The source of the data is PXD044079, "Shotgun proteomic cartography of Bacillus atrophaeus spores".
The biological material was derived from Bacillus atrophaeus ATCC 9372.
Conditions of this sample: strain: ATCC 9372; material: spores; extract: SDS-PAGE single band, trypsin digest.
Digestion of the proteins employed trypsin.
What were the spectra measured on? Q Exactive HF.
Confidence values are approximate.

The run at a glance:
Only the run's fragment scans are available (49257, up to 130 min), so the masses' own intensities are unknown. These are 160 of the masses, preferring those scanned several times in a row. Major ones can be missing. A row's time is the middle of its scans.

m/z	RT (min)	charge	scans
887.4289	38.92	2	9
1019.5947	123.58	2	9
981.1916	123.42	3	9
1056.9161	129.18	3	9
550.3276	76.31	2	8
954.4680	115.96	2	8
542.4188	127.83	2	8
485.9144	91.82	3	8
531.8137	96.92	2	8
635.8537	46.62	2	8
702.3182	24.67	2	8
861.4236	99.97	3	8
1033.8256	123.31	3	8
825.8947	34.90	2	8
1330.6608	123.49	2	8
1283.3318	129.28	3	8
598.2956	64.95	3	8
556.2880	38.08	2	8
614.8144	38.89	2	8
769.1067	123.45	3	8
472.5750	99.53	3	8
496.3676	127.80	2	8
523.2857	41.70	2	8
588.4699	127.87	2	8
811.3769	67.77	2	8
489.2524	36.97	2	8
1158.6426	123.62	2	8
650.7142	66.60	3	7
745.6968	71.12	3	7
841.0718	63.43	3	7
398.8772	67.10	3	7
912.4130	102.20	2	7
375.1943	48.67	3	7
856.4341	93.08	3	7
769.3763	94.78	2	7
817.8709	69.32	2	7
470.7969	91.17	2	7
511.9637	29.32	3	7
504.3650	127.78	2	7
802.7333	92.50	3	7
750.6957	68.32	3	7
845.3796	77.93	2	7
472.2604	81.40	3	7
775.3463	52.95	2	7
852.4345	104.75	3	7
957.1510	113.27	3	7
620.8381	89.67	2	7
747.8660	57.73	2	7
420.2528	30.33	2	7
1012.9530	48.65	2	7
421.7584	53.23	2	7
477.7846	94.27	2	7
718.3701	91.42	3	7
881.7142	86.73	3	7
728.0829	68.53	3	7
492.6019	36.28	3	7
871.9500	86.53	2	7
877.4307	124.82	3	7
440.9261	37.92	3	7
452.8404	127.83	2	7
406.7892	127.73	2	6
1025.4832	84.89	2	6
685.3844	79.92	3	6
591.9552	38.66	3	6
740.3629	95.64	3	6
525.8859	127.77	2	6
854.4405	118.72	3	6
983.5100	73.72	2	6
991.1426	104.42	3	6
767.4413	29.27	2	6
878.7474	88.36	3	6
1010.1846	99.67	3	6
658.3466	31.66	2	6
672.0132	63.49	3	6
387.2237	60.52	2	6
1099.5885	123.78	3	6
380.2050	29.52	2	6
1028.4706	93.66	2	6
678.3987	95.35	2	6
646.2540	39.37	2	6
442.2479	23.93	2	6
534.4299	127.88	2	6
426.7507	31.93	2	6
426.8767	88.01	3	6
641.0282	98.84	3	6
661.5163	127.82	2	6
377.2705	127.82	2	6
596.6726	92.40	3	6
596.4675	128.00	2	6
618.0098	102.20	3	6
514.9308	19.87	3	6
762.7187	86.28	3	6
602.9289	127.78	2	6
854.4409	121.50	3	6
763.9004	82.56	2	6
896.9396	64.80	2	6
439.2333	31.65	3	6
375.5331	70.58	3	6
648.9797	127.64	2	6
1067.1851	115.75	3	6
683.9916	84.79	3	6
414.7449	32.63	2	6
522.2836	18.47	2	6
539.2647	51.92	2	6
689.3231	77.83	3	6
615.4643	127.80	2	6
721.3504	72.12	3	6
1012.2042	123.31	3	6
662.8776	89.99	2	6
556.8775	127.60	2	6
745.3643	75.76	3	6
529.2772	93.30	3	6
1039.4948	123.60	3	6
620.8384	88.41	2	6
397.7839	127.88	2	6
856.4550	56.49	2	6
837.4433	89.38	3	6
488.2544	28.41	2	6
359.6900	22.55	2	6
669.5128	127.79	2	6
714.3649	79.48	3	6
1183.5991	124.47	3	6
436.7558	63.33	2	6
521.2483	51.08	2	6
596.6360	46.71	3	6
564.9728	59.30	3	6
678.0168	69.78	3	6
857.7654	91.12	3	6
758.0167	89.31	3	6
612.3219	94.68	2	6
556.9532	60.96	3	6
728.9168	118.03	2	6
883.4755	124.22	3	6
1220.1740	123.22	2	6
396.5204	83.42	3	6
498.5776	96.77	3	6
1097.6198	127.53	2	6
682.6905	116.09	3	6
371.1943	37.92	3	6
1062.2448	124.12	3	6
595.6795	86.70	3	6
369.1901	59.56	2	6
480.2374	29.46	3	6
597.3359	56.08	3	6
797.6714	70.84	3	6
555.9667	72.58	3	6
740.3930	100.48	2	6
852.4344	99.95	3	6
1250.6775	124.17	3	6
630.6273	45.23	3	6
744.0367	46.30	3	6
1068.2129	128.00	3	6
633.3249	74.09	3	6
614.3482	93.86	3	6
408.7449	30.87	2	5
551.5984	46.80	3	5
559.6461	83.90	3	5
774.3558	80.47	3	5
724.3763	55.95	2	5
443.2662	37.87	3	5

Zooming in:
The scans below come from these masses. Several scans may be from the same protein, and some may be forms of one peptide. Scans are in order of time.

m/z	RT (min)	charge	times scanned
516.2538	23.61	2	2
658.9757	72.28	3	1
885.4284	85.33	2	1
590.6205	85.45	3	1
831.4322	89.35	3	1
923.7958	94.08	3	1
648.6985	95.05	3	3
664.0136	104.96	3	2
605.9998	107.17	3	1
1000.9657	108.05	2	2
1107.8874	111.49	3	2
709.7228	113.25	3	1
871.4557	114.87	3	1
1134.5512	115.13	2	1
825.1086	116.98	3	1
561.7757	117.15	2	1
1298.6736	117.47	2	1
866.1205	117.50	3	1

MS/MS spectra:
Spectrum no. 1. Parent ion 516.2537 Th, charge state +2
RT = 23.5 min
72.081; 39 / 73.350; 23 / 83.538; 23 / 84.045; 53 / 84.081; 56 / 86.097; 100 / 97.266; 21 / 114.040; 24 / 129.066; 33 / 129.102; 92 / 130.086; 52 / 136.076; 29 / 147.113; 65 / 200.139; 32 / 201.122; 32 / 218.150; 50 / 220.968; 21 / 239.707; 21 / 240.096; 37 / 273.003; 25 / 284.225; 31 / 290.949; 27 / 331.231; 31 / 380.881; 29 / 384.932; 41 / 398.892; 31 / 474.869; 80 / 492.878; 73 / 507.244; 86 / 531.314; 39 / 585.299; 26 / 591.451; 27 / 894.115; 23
Peaks accounted for:
ion	m/z
y1	147.113
y2	218.150
y3	331.231
y5	531.314
y1-H2O	129.102
y1-NH3	130.086
y2-H2O	200.139
y2-NH3	201.122
b2-NH3	240.096
precursor-H2O²⁺	507.244
immonium E-H2O	84.045
immonium K-NH3	84.081
immonium L/I	86.097
Sequence: QQDEAELAK - 99%

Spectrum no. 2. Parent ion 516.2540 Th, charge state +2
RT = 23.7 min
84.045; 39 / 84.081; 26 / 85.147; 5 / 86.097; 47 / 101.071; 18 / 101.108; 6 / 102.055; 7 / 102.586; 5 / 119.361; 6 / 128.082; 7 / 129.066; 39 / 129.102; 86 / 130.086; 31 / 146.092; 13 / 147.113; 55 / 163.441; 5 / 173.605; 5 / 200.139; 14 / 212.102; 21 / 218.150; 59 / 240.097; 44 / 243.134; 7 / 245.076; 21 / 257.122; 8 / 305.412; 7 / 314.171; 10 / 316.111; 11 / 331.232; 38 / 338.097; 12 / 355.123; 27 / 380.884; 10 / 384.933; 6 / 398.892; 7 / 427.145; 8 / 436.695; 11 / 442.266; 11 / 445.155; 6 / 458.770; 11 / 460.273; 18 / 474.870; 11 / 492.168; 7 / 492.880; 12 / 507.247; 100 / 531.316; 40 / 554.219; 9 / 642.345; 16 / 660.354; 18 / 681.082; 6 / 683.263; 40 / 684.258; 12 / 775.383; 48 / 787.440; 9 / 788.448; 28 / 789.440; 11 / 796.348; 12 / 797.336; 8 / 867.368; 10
The same precursor as scan 1 and at about the same time. The peaks in common include that scan's y1, y2, y3 and y5.
Peaks accounted for:
ion	m/z
y1	147.113
y2	218.150
y3	331.232
y4	460.273
y5	531.316
y6	660.354
y7	775.383
b2	257.122
y1-H2O	129.102
y1-NH3	130.086
y2-H2O	200.139
y4-H2O	442.266
y6-H2O	642.345
b2-NH3	240.097
b3-NH3	355.123
b5-H2O	554.219
b6-H2O	683.263
b6-NH3	684.258
b7-H2O	796.348
b7-NH3	797.336
b8-H2O	867.368
a1	101.071
precursor-H2O²⁺	507.247
internal-EL	243.134
internal-DE	245.076
internal-AEL	314.171
internal-DEA	316.111
internal-DEAE	445.155
immonium E-H2O	84.045
immonium K-NH3	84.081
immonium L/I	86.097
immonium K	101.108
immonium E	102.055
Sequence: QQDEAELAK - 99%

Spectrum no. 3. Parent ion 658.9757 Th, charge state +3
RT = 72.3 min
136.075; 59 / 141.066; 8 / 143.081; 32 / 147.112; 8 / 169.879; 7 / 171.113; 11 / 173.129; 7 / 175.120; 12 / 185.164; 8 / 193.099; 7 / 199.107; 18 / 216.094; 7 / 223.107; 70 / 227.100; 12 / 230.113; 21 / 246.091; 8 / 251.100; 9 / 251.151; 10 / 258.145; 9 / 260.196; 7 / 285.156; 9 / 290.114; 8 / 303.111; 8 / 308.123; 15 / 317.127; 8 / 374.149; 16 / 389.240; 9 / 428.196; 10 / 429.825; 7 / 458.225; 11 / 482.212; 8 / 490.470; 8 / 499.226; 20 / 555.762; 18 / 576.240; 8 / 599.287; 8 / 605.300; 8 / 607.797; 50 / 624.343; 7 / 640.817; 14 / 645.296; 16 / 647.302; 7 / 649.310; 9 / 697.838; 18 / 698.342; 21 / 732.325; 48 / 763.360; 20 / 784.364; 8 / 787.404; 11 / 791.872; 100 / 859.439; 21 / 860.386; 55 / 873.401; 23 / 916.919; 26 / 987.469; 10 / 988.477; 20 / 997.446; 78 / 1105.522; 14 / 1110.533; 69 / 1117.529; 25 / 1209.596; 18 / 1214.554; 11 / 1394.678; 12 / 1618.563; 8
Peaks accounted for:
ion	m/z
y1	175.120
y5	645.296
y6	732.325
y7	860.386
y8	997.446
y8²⁺	499.226
y9	1110.533
y9²⁺	555.762
y10	1209.596
y10²⁺	605.300
y11²⁺	640.817
y12	1394.678
y12²⁺	697.838
y13²⁺	763.360
y14²⁺	791.872
y15²⁺	873.401
y16²⁺	916.919
b2	143.081
b3	230.113
internal-AV	171.113
internal-SY-CO	223.107
internal-MN	246.091
internal-SY	251.100
internal-LH	251.151
internal-NAV	285.156
internal-SYG-H2O	290.114
internal-GMN	303.111
internal-SYG	308.123
internal-MNA	317.127
internal-GMNA	374.149
immonium Y	136.075
y12²⁺ isotope	698.342
Sequence: AASYGMNAVLHQSGYSYR - 99%

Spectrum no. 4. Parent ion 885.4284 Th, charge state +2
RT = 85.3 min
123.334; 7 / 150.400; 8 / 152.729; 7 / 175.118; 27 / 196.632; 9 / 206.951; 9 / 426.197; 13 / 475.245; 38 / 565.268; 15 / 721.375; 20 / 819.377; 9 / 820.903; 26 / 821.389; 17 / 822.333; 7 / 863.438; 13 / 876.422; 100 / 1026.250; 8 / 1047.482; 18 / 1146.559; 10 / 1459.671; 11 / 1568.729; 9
Peaks accounted for:
ion	m/z
y1	175.118
y4	565.268
y5	721.375
y7²⁺	475.245
y14²⁺	820.903
y6-NH3	819.377
y8-NH3	1047.482
y9-NH3	1146.559
b5-H2O	426.197
precursor-H2O²⁺	876.422
Sequence: EGVSAYVDIDRFNER - 90%

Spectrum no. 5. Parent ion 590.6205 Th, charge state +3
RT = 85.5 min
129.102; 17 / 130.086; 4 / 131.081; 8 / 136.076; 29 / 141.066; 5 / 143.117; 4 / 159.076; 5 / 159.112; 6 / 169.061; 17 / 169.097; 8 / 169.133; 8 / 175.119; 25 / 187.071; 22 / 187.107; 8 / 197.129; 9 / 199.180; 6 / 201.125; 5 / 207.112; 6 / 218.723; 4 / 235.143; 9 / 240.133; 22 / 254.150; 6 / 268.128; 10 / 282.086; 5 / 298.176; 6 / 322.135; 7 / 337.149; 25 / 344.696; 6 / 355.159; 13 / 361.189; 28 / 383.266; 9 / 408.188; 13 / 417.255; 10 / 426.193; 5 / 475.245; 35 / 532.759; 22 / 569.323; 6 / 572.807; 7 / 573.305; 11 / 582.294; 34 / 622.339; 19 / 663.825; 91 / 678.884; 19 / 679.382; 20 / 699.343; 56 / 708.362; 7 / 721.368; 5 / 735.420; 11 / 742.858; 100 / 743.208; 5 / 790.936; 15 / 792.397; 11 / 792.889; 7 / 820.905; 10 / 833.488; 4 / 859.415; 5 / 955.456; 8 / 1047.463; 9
The same neutral mass as scan 4, in a different charge state and at about the same time. The peaks in common include that scan's y1, y5, y7²⁺ and y14²⁺.
Peaks accounted for:
ion	m/z
y1	175.119
y5	721.368
y5²⁺	361.189
y7²⁺	475.245
y8²⁺	532.759
y9²⁺	582.294
y10²⁺	663.825
y11²⁺	699.343
y12²⁺	742.858
y13²⁺	792.397
y14²⁺	820.905
b2	187.071
b2-H2O	169.061
b3-H2O	268.128
b4-H2O	355.159
a2	159.076
internal-VS-CO	159.112
internal-VS-H2O	169.097
internal-VS	187.107
immonium Y	136.076
Sequence: EGVSAYVDIDRFNER - 99%

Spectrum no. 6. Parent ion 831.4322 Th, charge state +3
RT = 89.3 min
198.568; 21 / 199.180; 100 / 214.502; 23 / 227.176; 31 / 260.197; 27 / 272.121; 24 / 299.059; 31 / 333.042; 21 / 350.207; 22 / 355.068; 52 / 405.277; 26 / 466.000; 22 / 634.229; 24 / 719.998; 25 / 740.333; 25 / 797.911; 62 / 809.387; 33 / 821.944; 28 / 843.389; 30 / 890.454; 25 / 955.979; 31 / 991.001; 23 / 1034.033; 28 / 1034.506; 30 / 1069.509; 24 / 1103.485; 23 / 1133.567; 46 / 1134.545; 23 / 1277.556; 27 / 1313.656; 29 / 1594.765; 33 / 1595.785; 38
Peaks accounted for:
ion	m/z
y2	260.197
y12	1313.656
y15²⁺	797.911
y17²⁺	890.454
y20²⁺	1034.033
y23²⁺	1133.567
b2	227.176
a2	199.180
Sequence: LIGAASAEANPALGHAEITDC[Carbamidomethyl]AVLK - 90%

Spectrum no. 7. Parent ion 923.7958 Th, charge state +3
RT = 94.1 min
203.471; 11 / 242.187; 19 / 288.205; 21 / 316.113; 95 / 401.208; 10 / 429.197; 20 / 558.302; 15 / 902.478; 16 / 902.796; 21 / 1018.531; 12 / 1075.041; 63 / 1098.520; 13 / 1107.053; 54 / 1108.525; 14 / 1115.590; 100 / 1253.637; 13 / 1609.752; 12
Peaks accounted for:
ion	m/z
y2	288.205
y8	1018.531
y9	1115.590
y9²⁺	558.302
y18²⁺	1107.053
b3	316.113
b4	429.197
y18-NH3²⁺	1098.520
internal-IK	242.187
Sequence: DAEIKPM[Oxidation]VNQVEFHPC[Carbamidomethyl]LTQVELR - 90%

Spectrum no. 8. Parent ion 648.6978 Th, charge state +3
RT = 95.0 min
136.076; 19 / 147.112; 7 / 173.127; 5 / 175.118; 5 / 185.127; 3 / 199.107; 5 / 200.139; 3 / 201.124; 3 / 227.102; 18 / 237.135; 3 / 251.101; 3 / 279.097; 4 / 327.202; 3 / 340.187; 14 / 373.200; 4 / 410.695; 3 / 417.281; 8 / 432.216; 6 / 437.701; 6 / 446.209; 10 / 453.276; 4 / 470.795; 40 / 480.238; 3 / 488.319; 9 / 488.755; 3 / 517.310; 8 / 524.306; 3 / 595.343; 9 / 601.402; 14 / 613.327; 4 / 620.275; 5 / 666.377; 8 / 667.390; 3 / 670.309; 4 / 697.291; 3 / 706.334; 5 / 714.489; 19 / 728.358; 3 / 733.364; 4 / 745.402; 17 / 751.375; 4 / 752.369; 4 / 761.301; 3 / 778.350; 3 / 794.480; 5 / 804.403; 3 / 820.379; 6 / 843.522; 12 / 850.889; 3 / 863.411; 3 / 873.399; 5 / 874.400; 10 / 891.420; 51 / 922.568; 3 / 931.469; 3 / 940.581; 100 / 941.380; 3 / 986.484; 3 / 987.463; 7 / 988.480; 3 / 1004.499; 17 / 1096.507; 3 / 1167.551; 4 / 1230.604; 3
Peaks accounted for:
ion	m/z
y1	147.112
y4	417.281
y5	488.319
y6	601.402
y7	714.489
y8	843.522
y9	940.581
y9²⁺	470.795
b2	279.097
b6	706.334
b7	820.379
b7²⁺	410.695
b8	891.420
b8²⁺	446.209
b9	1004.499
b11	1230.604
y9-H2O	922.568
b8-NH3	874.400
b8-NH3²⁺	437.701
b9-H2O	986.484
a2	251.101
internal-AL	185.127
internal-PE-CO	199.107
internal-AK	200.139
internal-PE	227.102
internal-LAAA	327.202
internal-LPE	340.187
internal-PEILA	524.306
internal-PEILAA	595.343
immonium Y	136.076
Sequence: YDGKIENALPEILAAAKK - 99%

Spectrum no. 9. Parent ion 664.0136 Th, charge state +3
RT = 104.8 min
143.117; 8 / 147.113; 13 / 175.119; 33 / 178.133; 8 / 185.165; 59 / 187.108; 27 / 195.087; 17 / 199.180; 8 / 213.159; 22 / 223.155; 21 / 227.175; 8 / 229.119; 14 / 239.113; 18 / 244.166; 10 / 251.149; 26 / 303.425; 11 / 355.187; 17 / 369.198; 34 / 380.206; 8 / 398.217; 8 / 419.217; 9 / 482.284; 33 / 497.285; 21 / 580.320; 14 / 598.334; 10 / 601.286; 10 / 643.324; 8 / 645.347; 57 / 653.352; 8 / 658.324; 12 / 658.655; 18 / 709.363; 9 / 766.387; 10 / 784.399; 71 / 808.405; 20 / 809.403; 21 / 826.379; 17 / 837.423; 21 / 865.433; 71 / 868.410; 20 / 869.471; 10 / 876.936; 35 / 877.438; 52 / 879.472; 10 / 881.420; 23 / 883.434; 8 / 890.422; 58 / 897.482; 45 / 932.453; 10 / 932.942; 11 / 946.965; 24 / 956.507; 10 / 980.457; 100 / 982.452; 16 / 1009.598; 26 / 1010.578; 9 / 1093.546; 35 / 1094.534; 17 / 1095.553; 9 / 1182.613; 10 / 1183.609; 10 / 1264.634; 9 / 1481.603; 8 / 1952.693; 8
Peaks accounted for:
ion	m/z
y1	175.119
y3	369.198
y4	482.284
y5	645.347
y6	808.405
y7	865.433
y8	980.457
y9	1093.546
b2	251.149
b3	398.217
b4	497.285
b5	598.334
b7	784.399
b8	897.482
b9	1010.578
b11	1182.613
b3-H2O	380.206
b5-H2O	580.320
b6-H2O	709.363
b6-H2O²⁺	355.187
b7-H2O	766.387
b8-H2O	879.472
a2	223.155
precursor-NH3³⁺	658.324
internal-GH	195.087
internal-LL-CO	199.180
internal-LL	227.175
internal-LD	229.119
precursor-NH3³⁺ isotope	658.655
b11 isotope	1183.609
Sequence: HLFVTEGLLDGYYLGHR - 99%

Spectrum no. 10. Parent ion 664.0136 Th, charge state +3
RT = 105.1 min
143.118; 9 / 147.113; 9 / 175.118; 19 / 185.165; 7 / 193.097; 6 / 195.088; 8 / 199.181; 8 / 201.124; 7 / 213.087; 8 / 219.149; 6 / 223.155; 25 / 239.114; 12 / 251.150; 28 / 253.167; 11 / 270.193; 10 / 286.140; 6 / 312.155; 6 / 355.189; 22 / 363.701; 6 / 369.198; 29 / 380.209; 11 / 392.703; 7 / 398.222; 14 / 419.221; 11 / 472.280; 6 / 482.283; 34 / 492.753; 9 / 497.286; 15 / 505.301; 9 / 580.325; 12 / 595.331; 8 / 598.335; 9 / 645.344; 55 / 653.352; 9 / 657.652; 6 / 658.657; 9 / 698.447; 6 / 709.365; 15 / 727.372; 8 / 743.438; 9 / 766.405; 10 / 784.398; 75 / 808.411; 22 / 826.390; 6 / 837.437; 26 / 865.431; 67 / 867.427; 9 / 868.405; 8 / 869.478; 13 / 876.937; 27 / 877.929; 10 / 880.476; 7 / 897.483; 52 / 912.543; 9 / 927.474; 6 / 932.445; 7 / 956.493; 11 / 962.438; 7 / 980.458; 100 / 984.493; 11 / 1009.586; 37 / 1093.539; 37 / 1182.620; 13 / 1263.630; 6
Same precursor as scan 9 and at about the same time. Shared peaks include that scan's y1, y3, y4, y5, y6, y7, y8 and y9.
Peaks accounted for:
ion	m/z
y1	175.118
y3	369.198
y4	482.283
y5	645.344
y6	808.411
y7	865.431
y8	980.458
y9	1093.539
b2	251.150
b3	398.222
b4	497.286
b5	598.335
b6	727.372
b7	784.398
b7²⁺	392.703
b8	897.483
b11	1182.620
y8-H2O	962.438
b3-H2O	380.209
b5-H2O	580.325
b6-H2O	709.365
b6-H2O²⁺	355.189
a2	223.155
internal-GH	195.088
internal-VT	201.124
internal-LDG	286.140
Sequence: HLFVTEGLLDGYYLGHR - 99%

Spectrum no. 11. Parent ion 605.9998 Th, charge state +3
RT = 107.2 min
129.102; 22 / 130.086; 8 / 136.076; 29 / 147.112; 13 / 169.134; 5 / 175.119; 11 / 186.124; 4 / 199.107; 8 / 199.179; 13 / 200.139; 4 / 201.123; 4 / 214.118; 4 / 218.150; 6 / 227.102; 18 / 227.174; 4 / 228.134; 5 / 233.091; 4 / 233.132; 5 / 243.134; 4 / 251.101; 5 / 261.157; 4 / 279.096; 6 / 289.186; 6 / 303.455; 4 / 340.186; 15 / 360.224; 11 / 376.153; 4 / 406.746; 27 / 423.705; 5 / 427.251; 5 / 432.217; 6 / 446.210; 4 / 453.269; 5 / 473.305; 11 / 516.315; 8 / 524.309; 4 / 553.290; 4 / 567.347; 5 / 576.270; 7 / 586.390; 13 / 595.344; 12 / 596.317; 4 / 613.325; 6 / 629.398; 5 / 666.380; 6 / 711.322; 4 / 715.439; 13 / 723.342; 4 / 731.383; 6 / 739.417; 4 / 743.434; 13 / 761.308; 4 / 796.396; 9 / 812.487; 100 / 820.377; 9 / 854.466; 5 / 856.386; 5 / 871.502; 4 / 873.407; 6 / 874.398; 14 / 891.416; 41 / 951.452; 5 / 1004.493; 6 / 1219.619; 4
Against scan 8, this peptide measures about 128.09 Da lighter. Shared peaks include scan 8's b2, b7, b8, b8²⁺, b9 and y1. Moved by the same mass: that scan's y4 to 289.186 (y3 here), y5 to 360.224 (y4 here), y6 to 473.305 (y5 here), y7 to 586.390 (y6 here), y8 to 715.439 (y7 here).
Peaks accounted for:
ion	m/z
y1	147.112
y2	218.150
y3	289.186
y4	360.224
y5	473.305
y6	586.390
y7	715.439
y8	812.487
y8²⁺	406.746
b2	279.096
b7	820.377
b8	891.416
b8²⁺	446.210
b9	1004.493
y1-H2O	129.102
y1-NH3	130.086
y2-H2O	200.139
y2-NH3	201.123
b8-H2O	873.407
b8-NH3	874.398
a2	251.101
internal-GK	186.124
internal-PE-CO	199.107
internal-IL-CO	199.179
internal-AAA	214.118
internal-PE	227.102
internal-IL	227.174
internal-IE	243.134
internal-LPE	340.186
internal-EILA	427.251
internal-LPEI	453.269
internal-PEILA	524.309
internal-PEILAA	595.344
immonium Y	136.076
Sequence: YDGKIENALPEILAAAK - 99%

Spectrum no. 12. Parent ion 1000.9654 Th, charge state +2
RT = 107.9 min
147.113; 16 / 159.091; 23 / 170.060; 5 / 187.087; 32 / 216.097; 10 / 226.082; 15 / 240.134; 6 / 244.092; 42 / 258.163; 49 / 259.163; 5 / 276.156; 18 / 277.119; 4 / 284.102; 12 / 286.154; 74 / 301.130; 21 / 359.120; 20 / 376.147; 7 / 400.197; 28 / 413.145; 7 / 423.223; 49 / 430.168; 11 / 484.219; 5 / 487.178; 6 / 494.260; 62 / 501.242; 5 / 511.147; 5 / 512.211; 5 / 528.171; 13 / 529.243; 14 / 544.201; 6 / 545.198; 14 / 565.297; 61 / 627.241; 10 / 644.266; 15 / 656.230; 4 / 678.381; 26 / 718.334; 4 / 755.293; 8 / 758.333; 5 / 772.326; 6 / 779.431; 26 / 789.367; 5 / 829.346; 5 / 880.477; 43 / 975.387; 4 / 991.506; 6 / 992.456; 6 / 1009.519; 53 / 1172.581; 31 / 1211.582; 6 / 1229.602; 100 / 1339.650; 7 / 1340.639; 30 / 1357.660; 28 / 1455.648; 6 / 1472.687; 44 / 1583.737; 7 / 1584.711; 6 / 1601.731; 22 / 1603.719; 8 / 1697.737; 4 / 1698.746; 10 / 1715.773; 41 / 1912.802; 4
Peaks accounted for:
ion	m/z
y1	147.113
y2	276.156
y3	423.223
y4	494.260
y5	565.297
y6	678.381
y7	779.431
y8	880.477
y9	1009.519
y10	1172.581
y11	1229.602
y12	1357.660
y13	1472.687
y14	1601.731
y15	1715.773
b2	286.154
b3	400.197
b4	529.243
b5	644.266
b6	772.326
b7	829.346
y9-H2O	991.506
y11-H2O	1211.582
y12-H2O	1339.650
y12-NH3	1340.639
y14-NH3	1584.711
y15-NH3	1698.746
b4-NH3	512.211
b5-NH3	627.241
b6-NH3	755.293
b8-NH3	975.387
a2	258.163
a4	501.242
precursor-NH3²⁺	992.456
internal-NE-CO	216.097
internal-NE-H2O	226.082
internal-NE	244.092
internal-FE	277.119
internal-WN	301.130
internal-NED	359.120
internal-WNE	430.168
internal-NEDQ	487.178
internal-WNED	545.198
immonium W	159.091
Sequence: VWNEDQGYETTLAAFEK - 99%

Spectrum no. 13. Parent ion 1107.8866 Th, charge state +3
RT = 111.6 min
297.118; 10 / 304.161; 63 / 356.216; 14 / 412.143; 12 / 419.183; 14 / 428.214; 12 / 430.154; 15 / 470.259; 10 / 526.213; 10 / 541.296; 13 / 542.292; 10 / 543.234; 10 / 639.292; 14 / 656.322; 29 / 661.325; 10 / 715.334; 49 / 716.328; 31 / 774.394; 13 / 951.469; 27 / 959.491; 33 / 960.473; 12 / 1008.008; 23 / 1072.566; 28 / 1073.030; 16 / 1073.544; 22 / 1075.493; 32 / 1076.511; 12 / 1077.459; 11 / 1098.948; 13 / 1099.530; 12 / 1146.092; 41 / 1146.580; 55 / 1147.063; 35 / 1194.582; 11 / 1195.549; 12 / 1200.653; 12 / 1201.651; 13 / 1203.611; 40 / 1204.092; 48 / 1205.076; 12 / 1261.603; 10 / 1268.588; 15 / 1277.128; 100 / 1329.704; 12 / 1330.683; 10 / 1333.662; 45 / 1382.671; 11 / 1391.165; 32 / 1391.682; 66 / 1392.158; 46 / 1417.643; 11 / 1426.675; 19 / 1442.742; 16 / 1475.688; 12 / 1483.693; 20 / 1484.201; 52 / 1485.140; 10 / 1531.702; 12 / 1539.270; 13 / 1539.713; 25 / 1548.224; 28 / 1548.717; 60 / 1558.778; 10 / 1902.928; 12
Peaks accounted for:
ion	m/z
y2	304.161
y3	419.183
y5	661.325
y6	774.394
y8	959.491
y9	1072.566
y10	1200.653
y11	1329.704
y16²⁺	951.469
y17²⁺	1008.008
y19²⁺	1146.092
y20²⁺	1203.611
y21²⁺	1277.128
y22²⁺	1333.662
y23²⁺	1391.165
y24²⁺	1426.675
y25²⁺	1483.693
y26²⁺	1548.224
b3	356.216
b4	470.259
b5	541.296
b6	656.322
y20-H2O²⁺	1194.582
y21-NH3²⁺	1268.588
y23-NH3²⁺	1382.671
y26-NH3²⁺	1539.713
b6-NH3	639.292
internal-IENA	428.214
internal-ENAD	430.154
y10 isotope	1201.651
y25²⁺ isotope	1484.201
y26²⁺ isotope	1548.717
Sequence: IIENADIFDFELSQEDIEKINALNKDER - 99%

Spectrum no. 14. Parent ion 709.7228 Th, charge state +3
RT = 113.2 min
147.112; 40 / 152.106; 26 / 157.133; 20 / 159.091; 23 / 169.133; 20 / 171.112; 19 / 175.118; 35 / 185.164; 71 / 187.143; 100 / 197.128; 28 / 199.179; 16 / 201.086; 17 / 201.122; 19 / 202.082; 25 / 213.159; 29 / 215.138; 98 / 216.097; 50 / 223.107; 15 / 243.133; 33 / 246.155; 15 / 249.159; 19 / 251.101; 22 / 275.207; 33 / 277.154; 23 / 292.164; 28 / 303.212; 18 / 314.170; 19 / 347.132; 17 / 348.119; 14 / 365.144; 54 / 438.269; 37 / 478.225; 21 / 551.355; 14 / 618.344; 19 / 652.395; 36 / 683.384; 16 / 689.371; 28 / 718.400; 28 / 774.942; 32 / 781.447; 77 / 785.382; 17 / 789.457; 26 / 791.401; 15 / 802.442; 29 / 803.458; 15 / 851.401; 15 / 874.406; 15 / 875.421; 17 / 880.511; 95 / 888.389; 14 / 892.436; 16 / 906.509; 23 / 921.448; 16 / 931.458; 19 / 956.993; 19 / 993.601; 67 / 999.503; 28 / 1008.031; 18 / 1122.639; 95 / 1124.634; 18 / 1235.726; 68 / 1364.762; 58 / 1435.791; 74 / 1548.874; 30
Peaks accounted for:
ion	m/z
y1	147.112
y2	275.207
y3	438.269
y4	551.355
y5	652.395
y6	781.447
y7	880.511
y8	993.601
y9	1122.639
y10	1235.726
y11	1364.762
y12	1435.791
y12²⁺	718.400
y13	1548.874
y13²⁺	774.942
b2	215.138
b8	892.436
b2-H2O	197.128
b8-NH3	875.421
a2	187.143
internal-IV-CO	185.164
internal-AE	201.086
internal-NS	202.082
internal-IV	213.159
internal-TN	216.097
internal-SY-CO	223.107
internal-EL	243.133
internal-YL-CO	249.159
internal-SY	251.101
internal-YL	277.154
internal-YK	292.164
internal-LAE	314.170
internal-NSY-H2O	347.132
internal-NSY	365.144
internal-NSYL	478.225
Sequence: LTNSYLAELEIVETLYKK - 99%

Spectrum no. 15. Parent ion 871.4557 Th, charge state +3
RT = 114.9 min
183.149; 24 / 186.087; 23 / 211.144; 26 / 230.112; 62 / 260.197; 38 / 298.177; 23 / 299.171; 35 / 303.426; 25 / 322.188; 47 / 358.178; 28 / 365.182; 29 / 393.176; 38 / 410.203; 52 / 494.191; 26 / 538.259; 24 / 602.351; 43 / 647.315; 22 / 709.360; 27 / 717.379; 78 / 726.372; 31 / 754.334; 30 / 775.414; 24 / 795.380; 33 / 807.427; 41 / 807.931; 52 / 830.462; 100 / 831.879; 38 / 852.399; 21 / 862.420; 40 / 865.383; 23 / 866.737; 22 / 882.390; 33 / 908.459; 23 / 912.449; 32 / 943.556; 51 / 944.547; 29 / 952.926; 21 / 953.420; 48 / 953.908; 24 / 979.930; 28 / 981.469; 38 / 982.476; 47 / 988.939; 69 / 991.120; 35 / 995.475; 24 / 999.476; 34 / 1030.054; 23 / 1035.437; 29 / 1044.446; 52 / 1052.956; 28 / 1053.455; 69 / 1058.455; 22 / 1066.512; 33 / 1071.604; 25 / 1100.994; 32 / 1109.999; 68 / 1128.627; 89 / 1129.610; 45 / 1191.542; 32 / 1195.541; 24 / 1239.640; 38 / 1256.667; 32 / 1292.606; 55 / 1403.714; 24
Peaks accounted for:
ion	m/z
y2	260.197
y5	602.351
y6	717.379
y7	830.462
y8	943.556
y9	1071.604
y10	1128.627
y11	1256.667
y12	1403.714
y14²⁺	807.427
b2	186.087
b3	299.171
b7	726.372
b8	912.449
b9	999.476
y11-NH3	1239.640
b4-NH3	410.203
b7-NH3	709.360
b9-H2O	981.469
b9-NH3	982.476
internal-SPL	298.177
internal-PLM[Oxidation]	358.178
y14²⁺ isotope	807.931
Sequence: QGIQVEAWSPLM[Oxidation]QGQLLDNEVLK - 99%

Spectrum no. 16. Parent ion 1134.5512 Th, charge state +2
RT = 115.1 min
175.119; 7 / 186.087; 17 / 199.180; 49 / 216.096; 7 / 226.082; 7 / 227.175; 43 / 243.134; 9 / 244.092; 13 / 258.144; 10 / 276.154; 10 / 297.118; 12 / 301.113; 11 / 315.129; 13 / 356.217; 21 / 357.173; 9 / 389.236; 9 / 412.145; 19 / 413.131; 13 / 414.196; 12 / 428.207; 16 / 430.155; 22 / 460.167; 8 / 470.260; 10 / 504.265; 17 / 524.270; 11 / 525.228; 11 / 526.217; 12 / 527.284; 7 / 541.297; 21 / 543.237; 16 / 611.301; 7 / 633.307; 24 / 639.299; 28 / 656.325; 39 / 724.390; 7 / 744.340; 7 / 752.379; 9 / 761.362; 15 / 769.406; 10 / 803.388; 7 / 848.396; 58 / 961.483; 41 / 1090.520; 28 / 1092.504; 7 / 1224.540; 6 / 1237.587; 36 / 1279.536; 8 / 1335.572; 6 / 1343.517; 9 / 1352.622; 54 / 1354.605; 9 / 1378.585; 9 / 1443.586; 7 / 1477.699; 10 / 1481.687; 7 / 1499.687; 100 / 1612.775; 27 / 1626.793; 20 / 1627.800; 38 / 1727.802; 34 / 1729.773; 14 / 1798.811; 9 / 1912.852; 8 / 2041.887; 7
Against scan 13, this peptide measures about 1053.55 Da lighter. Recurring here: scan 13's b3, b4, b5 and b6. Moved by the same mass: scan 13's y11 to 276.154 (y2 here).
Peaks accounted for:
ion	m/z
y2	276.154
y3	389.236
y4	504.265
y5	633.307
y6	761.362
y7	848.396
y8	961.483
y9	1090.520
y10	1237.587
y11	1352.622
y12	1499.687
y13	1612.775
y14	1727.802
y15	1798.811
y16	1912.852
y17	2041.887
b2	227.175
b3	356.217
b4	470.260
b5	541.297
b6	656.325
b7	769.406
y2-H2O	258.144
y6-NH3	744.340
y11-NH3	1335.572
y12-H2O	1481.687
b5-NH3	524.270
b6-NH3	639.299
b7-NH3	752.379
a2	199.180
internal-NA	186.087
internal-SQ	216.096
internal-EN-H2O	226.082
internal-IE	243.134
internal-EN	244.092
internal-ENA-H2O	297.118
internal-NAD	301.113
internal-ENA	315.129
internal-IEN	357.173
internal-NADI	414.196
internal-ENAD	430.155
internal-SQED	460.167
Sequence: IIENADIFDFELSQEDIEK - 99%

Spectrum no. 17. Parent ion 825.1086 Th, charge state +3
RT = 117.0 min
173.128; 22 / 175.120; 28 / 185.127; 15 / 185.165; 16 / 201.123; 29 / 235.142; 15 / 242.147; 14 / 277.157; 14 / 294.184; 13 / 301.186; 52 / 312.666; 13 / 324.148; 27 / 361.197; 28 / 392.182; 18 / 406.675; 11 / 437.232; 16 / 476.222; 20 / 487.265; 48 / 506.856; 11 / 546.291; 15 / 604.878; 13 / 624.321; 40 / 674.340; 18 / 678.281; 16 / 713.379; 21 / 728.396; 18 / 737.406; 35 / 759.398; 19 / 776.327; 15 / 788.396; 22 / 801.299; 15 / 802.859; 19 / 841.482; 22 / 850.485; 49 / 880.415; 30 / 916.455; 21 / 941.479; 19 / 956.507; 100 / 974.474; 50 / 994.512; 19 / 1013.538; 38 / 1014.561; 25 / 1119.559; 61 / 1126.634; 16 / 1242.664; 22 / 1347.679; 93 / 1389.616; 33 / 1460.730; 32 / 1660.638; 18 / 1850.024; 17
Peaks accounted for:
ion	m/z
y3	301.186
y4	487.265
y5	624.321
y5²⁺	312.666
y6	737.406
y7	850.485
y8	1013.538
y9	1126.634
y12²⁺	759.398
y16²⁺	994.512
b2	201.123
b6	728.396
b7	841.482
b8	956.507
b9	1119.559
b11	1347.679
b11²⁺	674.340
b15	1850.024
a2	173.128
internal-LDY	392.182
Sequence: SLERLELDYLDLYLIHWPGK - 99%

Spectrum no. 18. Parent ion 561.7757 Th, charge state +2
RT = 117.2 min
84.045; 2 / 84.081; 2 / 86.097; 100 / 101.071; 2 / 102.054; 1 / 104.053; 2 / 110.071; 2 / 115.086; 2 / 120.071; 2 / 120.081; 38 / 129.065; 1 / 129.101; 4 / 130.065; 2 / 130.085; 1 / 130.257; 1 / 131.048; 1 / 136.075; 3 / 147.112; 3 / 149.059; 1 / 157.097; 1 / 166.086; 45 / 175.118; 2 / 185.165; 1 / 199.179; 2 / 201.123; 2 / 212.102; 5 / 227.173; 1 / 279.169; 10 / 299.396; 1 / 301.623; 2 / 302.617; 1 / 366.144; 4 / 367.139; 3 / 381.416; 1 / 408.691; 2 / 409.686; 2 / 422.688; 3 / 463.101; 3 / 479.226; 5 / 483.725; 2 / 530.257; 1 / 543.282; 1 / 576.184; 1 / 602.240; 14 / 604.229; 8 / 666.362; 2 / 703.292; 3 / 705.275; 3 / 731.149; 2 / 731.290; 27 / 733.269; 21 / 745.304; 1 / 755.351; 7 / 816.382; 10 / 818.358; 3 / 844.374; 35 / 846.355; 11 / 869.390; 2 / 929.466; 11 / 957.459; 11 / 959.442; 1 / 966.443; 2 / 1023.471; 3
Peaks accounted for:
ion	m/z
y1	166.086
y2	279.169
y4	543.282
y6	755.351
y7	869.390
y8	966.443
y9	1023.471
b2	157.097
b7	731.290
b8	844.374
b9	957.459
a2	129.101
a7	703.292
a8	816.382
a9	929.466
internal-LL-CO	199.179
internal-PN	212.102
internal-LL	227.173
immonium L/I	86.097
immonium F	120.081
Sequence: VGPNPDELLF plus a sodium ion in place of a proton (+21.982 Da), site not determined - 90%

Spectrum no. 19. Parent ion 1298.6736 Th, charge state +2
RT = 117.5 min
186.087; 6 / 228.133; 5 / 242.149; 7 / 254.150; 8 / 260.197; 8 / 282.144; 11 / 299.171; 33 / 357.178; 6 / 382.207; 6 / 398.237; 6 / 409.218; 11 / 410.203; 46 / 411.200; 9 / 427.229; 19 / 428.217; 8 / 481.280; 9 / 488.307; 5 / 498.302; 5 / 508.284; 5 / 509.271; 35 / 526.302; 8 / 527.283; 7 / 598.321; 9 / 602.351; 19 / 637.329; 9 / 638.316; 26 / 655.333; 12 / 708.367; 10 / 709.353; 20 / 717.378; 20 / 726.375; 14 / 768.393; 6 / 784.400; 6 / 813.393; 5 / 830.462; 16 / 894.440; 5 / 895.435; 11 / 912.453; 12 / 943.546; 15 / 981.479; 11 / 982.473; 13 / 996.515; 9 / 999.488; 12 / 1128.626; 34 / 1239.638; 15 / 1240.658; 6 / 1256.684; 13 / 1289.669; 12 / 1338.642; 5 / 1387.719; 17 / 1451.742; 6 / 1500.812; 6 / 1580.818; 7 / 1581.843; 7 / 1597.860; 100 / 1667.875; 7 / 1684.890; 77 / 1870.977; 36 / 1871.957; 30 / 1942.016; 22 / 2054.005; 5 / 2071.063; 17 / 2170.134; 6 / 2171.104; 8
Relative to scan 15, this peptide measures about 16.01 Da lighter. Shared peaks include scan 15's b9, y2, y5, y6, y7, y8, y10 and y11. Shifted by that mass: scan 15's y12 to 1387.719.
Peaks accounted for:
ion	m/z
y2	260.197
y4	488.307
y5	602.351
y6	717.378
y7	830.462
y8	943.546
y10	1128.626
y11	1256.684
y12	1387.719
y13	1500.812
y14	1597.860
y15	1684.890
y16	1870.977
y17	1942.016
y18	2071.063
y19	2170.134
b2	186.087
b3	299.171
b4	427.229
b5	526.302
b6	655.333
b7	726.375
b8	912.453
b9	999.488
y14-NH3	1580.818
y15-NH3	1667.875
y18-NH3	2054.005
b3-NH3	282.144
b4-H2O	409.218
b4-NH3	410.203
b5-H2O	508.284
b5-NH3	509.271
b6-H2O	637.329
b6-NH3	638.316
b7-H2O	708.367
b7-NH3	709.353
b8-H2O	894.440
b8-NH3	895.435
b9-H2O	981.479
b9-NH3	982.473
a5	498.302
precursor-H2O²⁺	1289.669
internal-QV	228.133
internal-IQ	242.149
internal-QVE	357.178
internal-GIQV	398.237
internal-QVEA	428.217
Sequence: QGIQVEAWSPLMQGQLLDNEVLK - 99%

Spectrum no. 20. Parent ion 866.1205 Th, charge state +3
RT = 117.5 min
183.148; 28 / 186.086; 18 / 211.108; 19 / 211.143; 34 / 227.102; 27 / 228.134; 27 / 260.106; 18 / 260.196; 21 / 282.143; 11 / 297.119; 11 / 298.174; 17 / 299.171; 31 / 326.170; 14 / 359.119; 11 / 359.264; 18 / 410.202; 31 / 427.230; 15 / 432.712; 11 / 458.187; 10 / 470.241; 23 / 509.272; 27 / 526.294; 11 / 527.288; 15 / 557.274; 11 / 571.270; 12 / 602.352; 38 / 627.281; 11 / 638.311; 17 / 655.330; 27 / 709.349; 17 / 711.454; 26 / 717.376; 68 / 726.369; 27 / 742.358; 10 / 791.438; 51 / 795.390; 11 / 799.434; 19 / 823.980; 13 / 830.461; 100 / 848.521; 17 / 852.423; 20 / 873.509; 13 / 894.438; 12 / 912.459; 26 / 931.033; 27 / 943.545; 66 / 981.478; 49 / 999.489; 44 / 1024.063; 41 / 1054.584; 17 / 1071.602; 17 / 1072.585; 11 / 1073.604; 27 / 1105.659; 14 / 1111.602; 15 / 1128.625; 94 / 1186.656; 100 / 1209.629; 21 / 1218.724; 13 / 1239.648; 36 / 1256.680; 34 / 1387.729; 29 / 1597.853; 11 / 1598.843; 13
The same neutral mass as scan 19, in a different charge state and at about the same time. The peaks in common include scan 19's y5, y6, y7, y8, y10, y11, y12 and y14.
Peaks accounted for:
ion	m/z
y2	260.196
y3	359.264
y5	602.352
y6	717.376
y7	830.461
y8	943.545
y9	1071.602
y10	1128.625
y11	1256.680
y12	1387.729
y14	1597.853
y14²⁺	799.434
b2	186.086
b3	299.171
b4	427.230
b5	526.294
b7	726.369
b8	912.459
b9	999.489
b11	1209.629
y9-NH3	1054.584
y10-NH3	1111.602
y11-NH3	1239.648
b3-NH3	282.143
b4-NH3	410.202
b5-NH3	509.272
b6-NH3	638.311
b7-NH3	709.349
b8-H2O	894.438
b9-H2O	981.478
internal-PL-CO	183.148
internal-PL	211.143
internal-QV	228.134
internal-MQ	260.106
internal-SPL	298.174
internal-DNE	359.119
internal-DNEV	458.187
internal-PLMQ	470.241
y14 isotope	1598.843
Sequence: QGIQVEAWSPLMQGQLLDNEVLK - 99%

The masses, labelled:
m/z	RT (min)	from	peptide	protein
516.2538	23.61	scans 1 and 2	QQDEAELAK	Acetyltransferase (A0ABN3ZB31)
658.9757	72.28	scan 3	AASYGMNAVLHQSGYSYR	Acetyltransferase (A0ABN3ZB31)
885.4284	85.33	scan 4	EGVSAYVDIDRFNER	Acetyltransferase (A0ABN3ZB31)
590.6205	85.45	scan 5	EGVSAYVDIDRFNER	Acetyltransferase (A0ABN3ZB31)
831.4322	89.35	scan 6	LIGAASAEANPALGHAEITDC[Carbamidomethyl]AVLK	Acetyltransferase (A0ABN3ZB31)
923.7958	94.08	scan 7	DAEIKPM[Oxidation]VNQVEFHPC[Carbamidomethyl]LTQVELR	Glyoxal/methylglyoxal reductase (A0ABM5M157)
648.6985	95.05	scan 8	YDGKIENALPEILAAAKK	Acetyltransferase (A0ABN3ZB31)
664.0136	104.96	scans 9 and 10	HLFVTEGLLDGYYLGHR	Acetyltransferase (A0ABN3ZB31)
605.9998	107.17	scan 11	YDGKIENALPEILAAAK	Acetyltransferase (A0ABN3ZB31)
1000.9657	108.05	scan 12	VWNEDQGYETTLAAFEK	Glyoxal/methylglyoxal reductase (A0ABM5M157)
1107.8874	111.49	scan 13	IIENADIFDFELSQEDIEKINALNKDER	Glyoxal/methylglyoxal reductase (A0ABM5M157)
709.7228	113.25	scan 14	LTNSYLAELEIVETLYKK	Acetyltransferase (A0ABN3ZB31)
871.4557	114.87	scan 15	QGIQVEAWSPLM[Oxidation]QGQLLDNEVLK	Glyoxal/methylglyoxal reductase (A0ABM5M157)
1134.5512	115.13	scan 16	IIENADIFDFELSQEDIEK	Glyoxal/methylglyoxal reductase (A0ABM5M157)
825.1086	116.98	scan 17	SLERLELDYLDLYLIHWPGK	Glyoxal/methylglyoxal reductase (A0ABM5M157)
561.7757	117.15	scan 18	VGPNPDELLF + a sodium ion in place of a proton (+21.982 Da) (site open)	Glyoxal/methylglyoxal reductase (A0ABM5M157)
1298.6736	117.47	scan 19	QGIQVEAWSPLMQGQLLDNEVLK	Glyoxal/methylglyoxal reductase (A0ABM5M157)
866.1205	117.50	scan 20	QGIQVEAWSPLMQGQLLDNEVLK	Glyoxal/methylglyoxal reductase (A0ABM5M157)

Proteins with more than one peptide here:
- Scans 1, 2, 3, 4, 5, 6, 8, 9, 10, 11 and 14: 8 peptides of Acetyltransferase (BATR1942_08570, A0ABN3ZB31). These scans cover residues 8-22, 28-45, 57-82, 96-113, 178-202 and 235-252 of its 275 residues.
- Scans 7, 12, 13, 15, 16, 17, 18, 19 and 20: 7 peptides of Glyoxal/methylglyoxal reductase (BATR1942_14645, A0ABM5M157). These scans cover residues 80-116, 154-176, 182-204 and 239-276 of its 276 residues.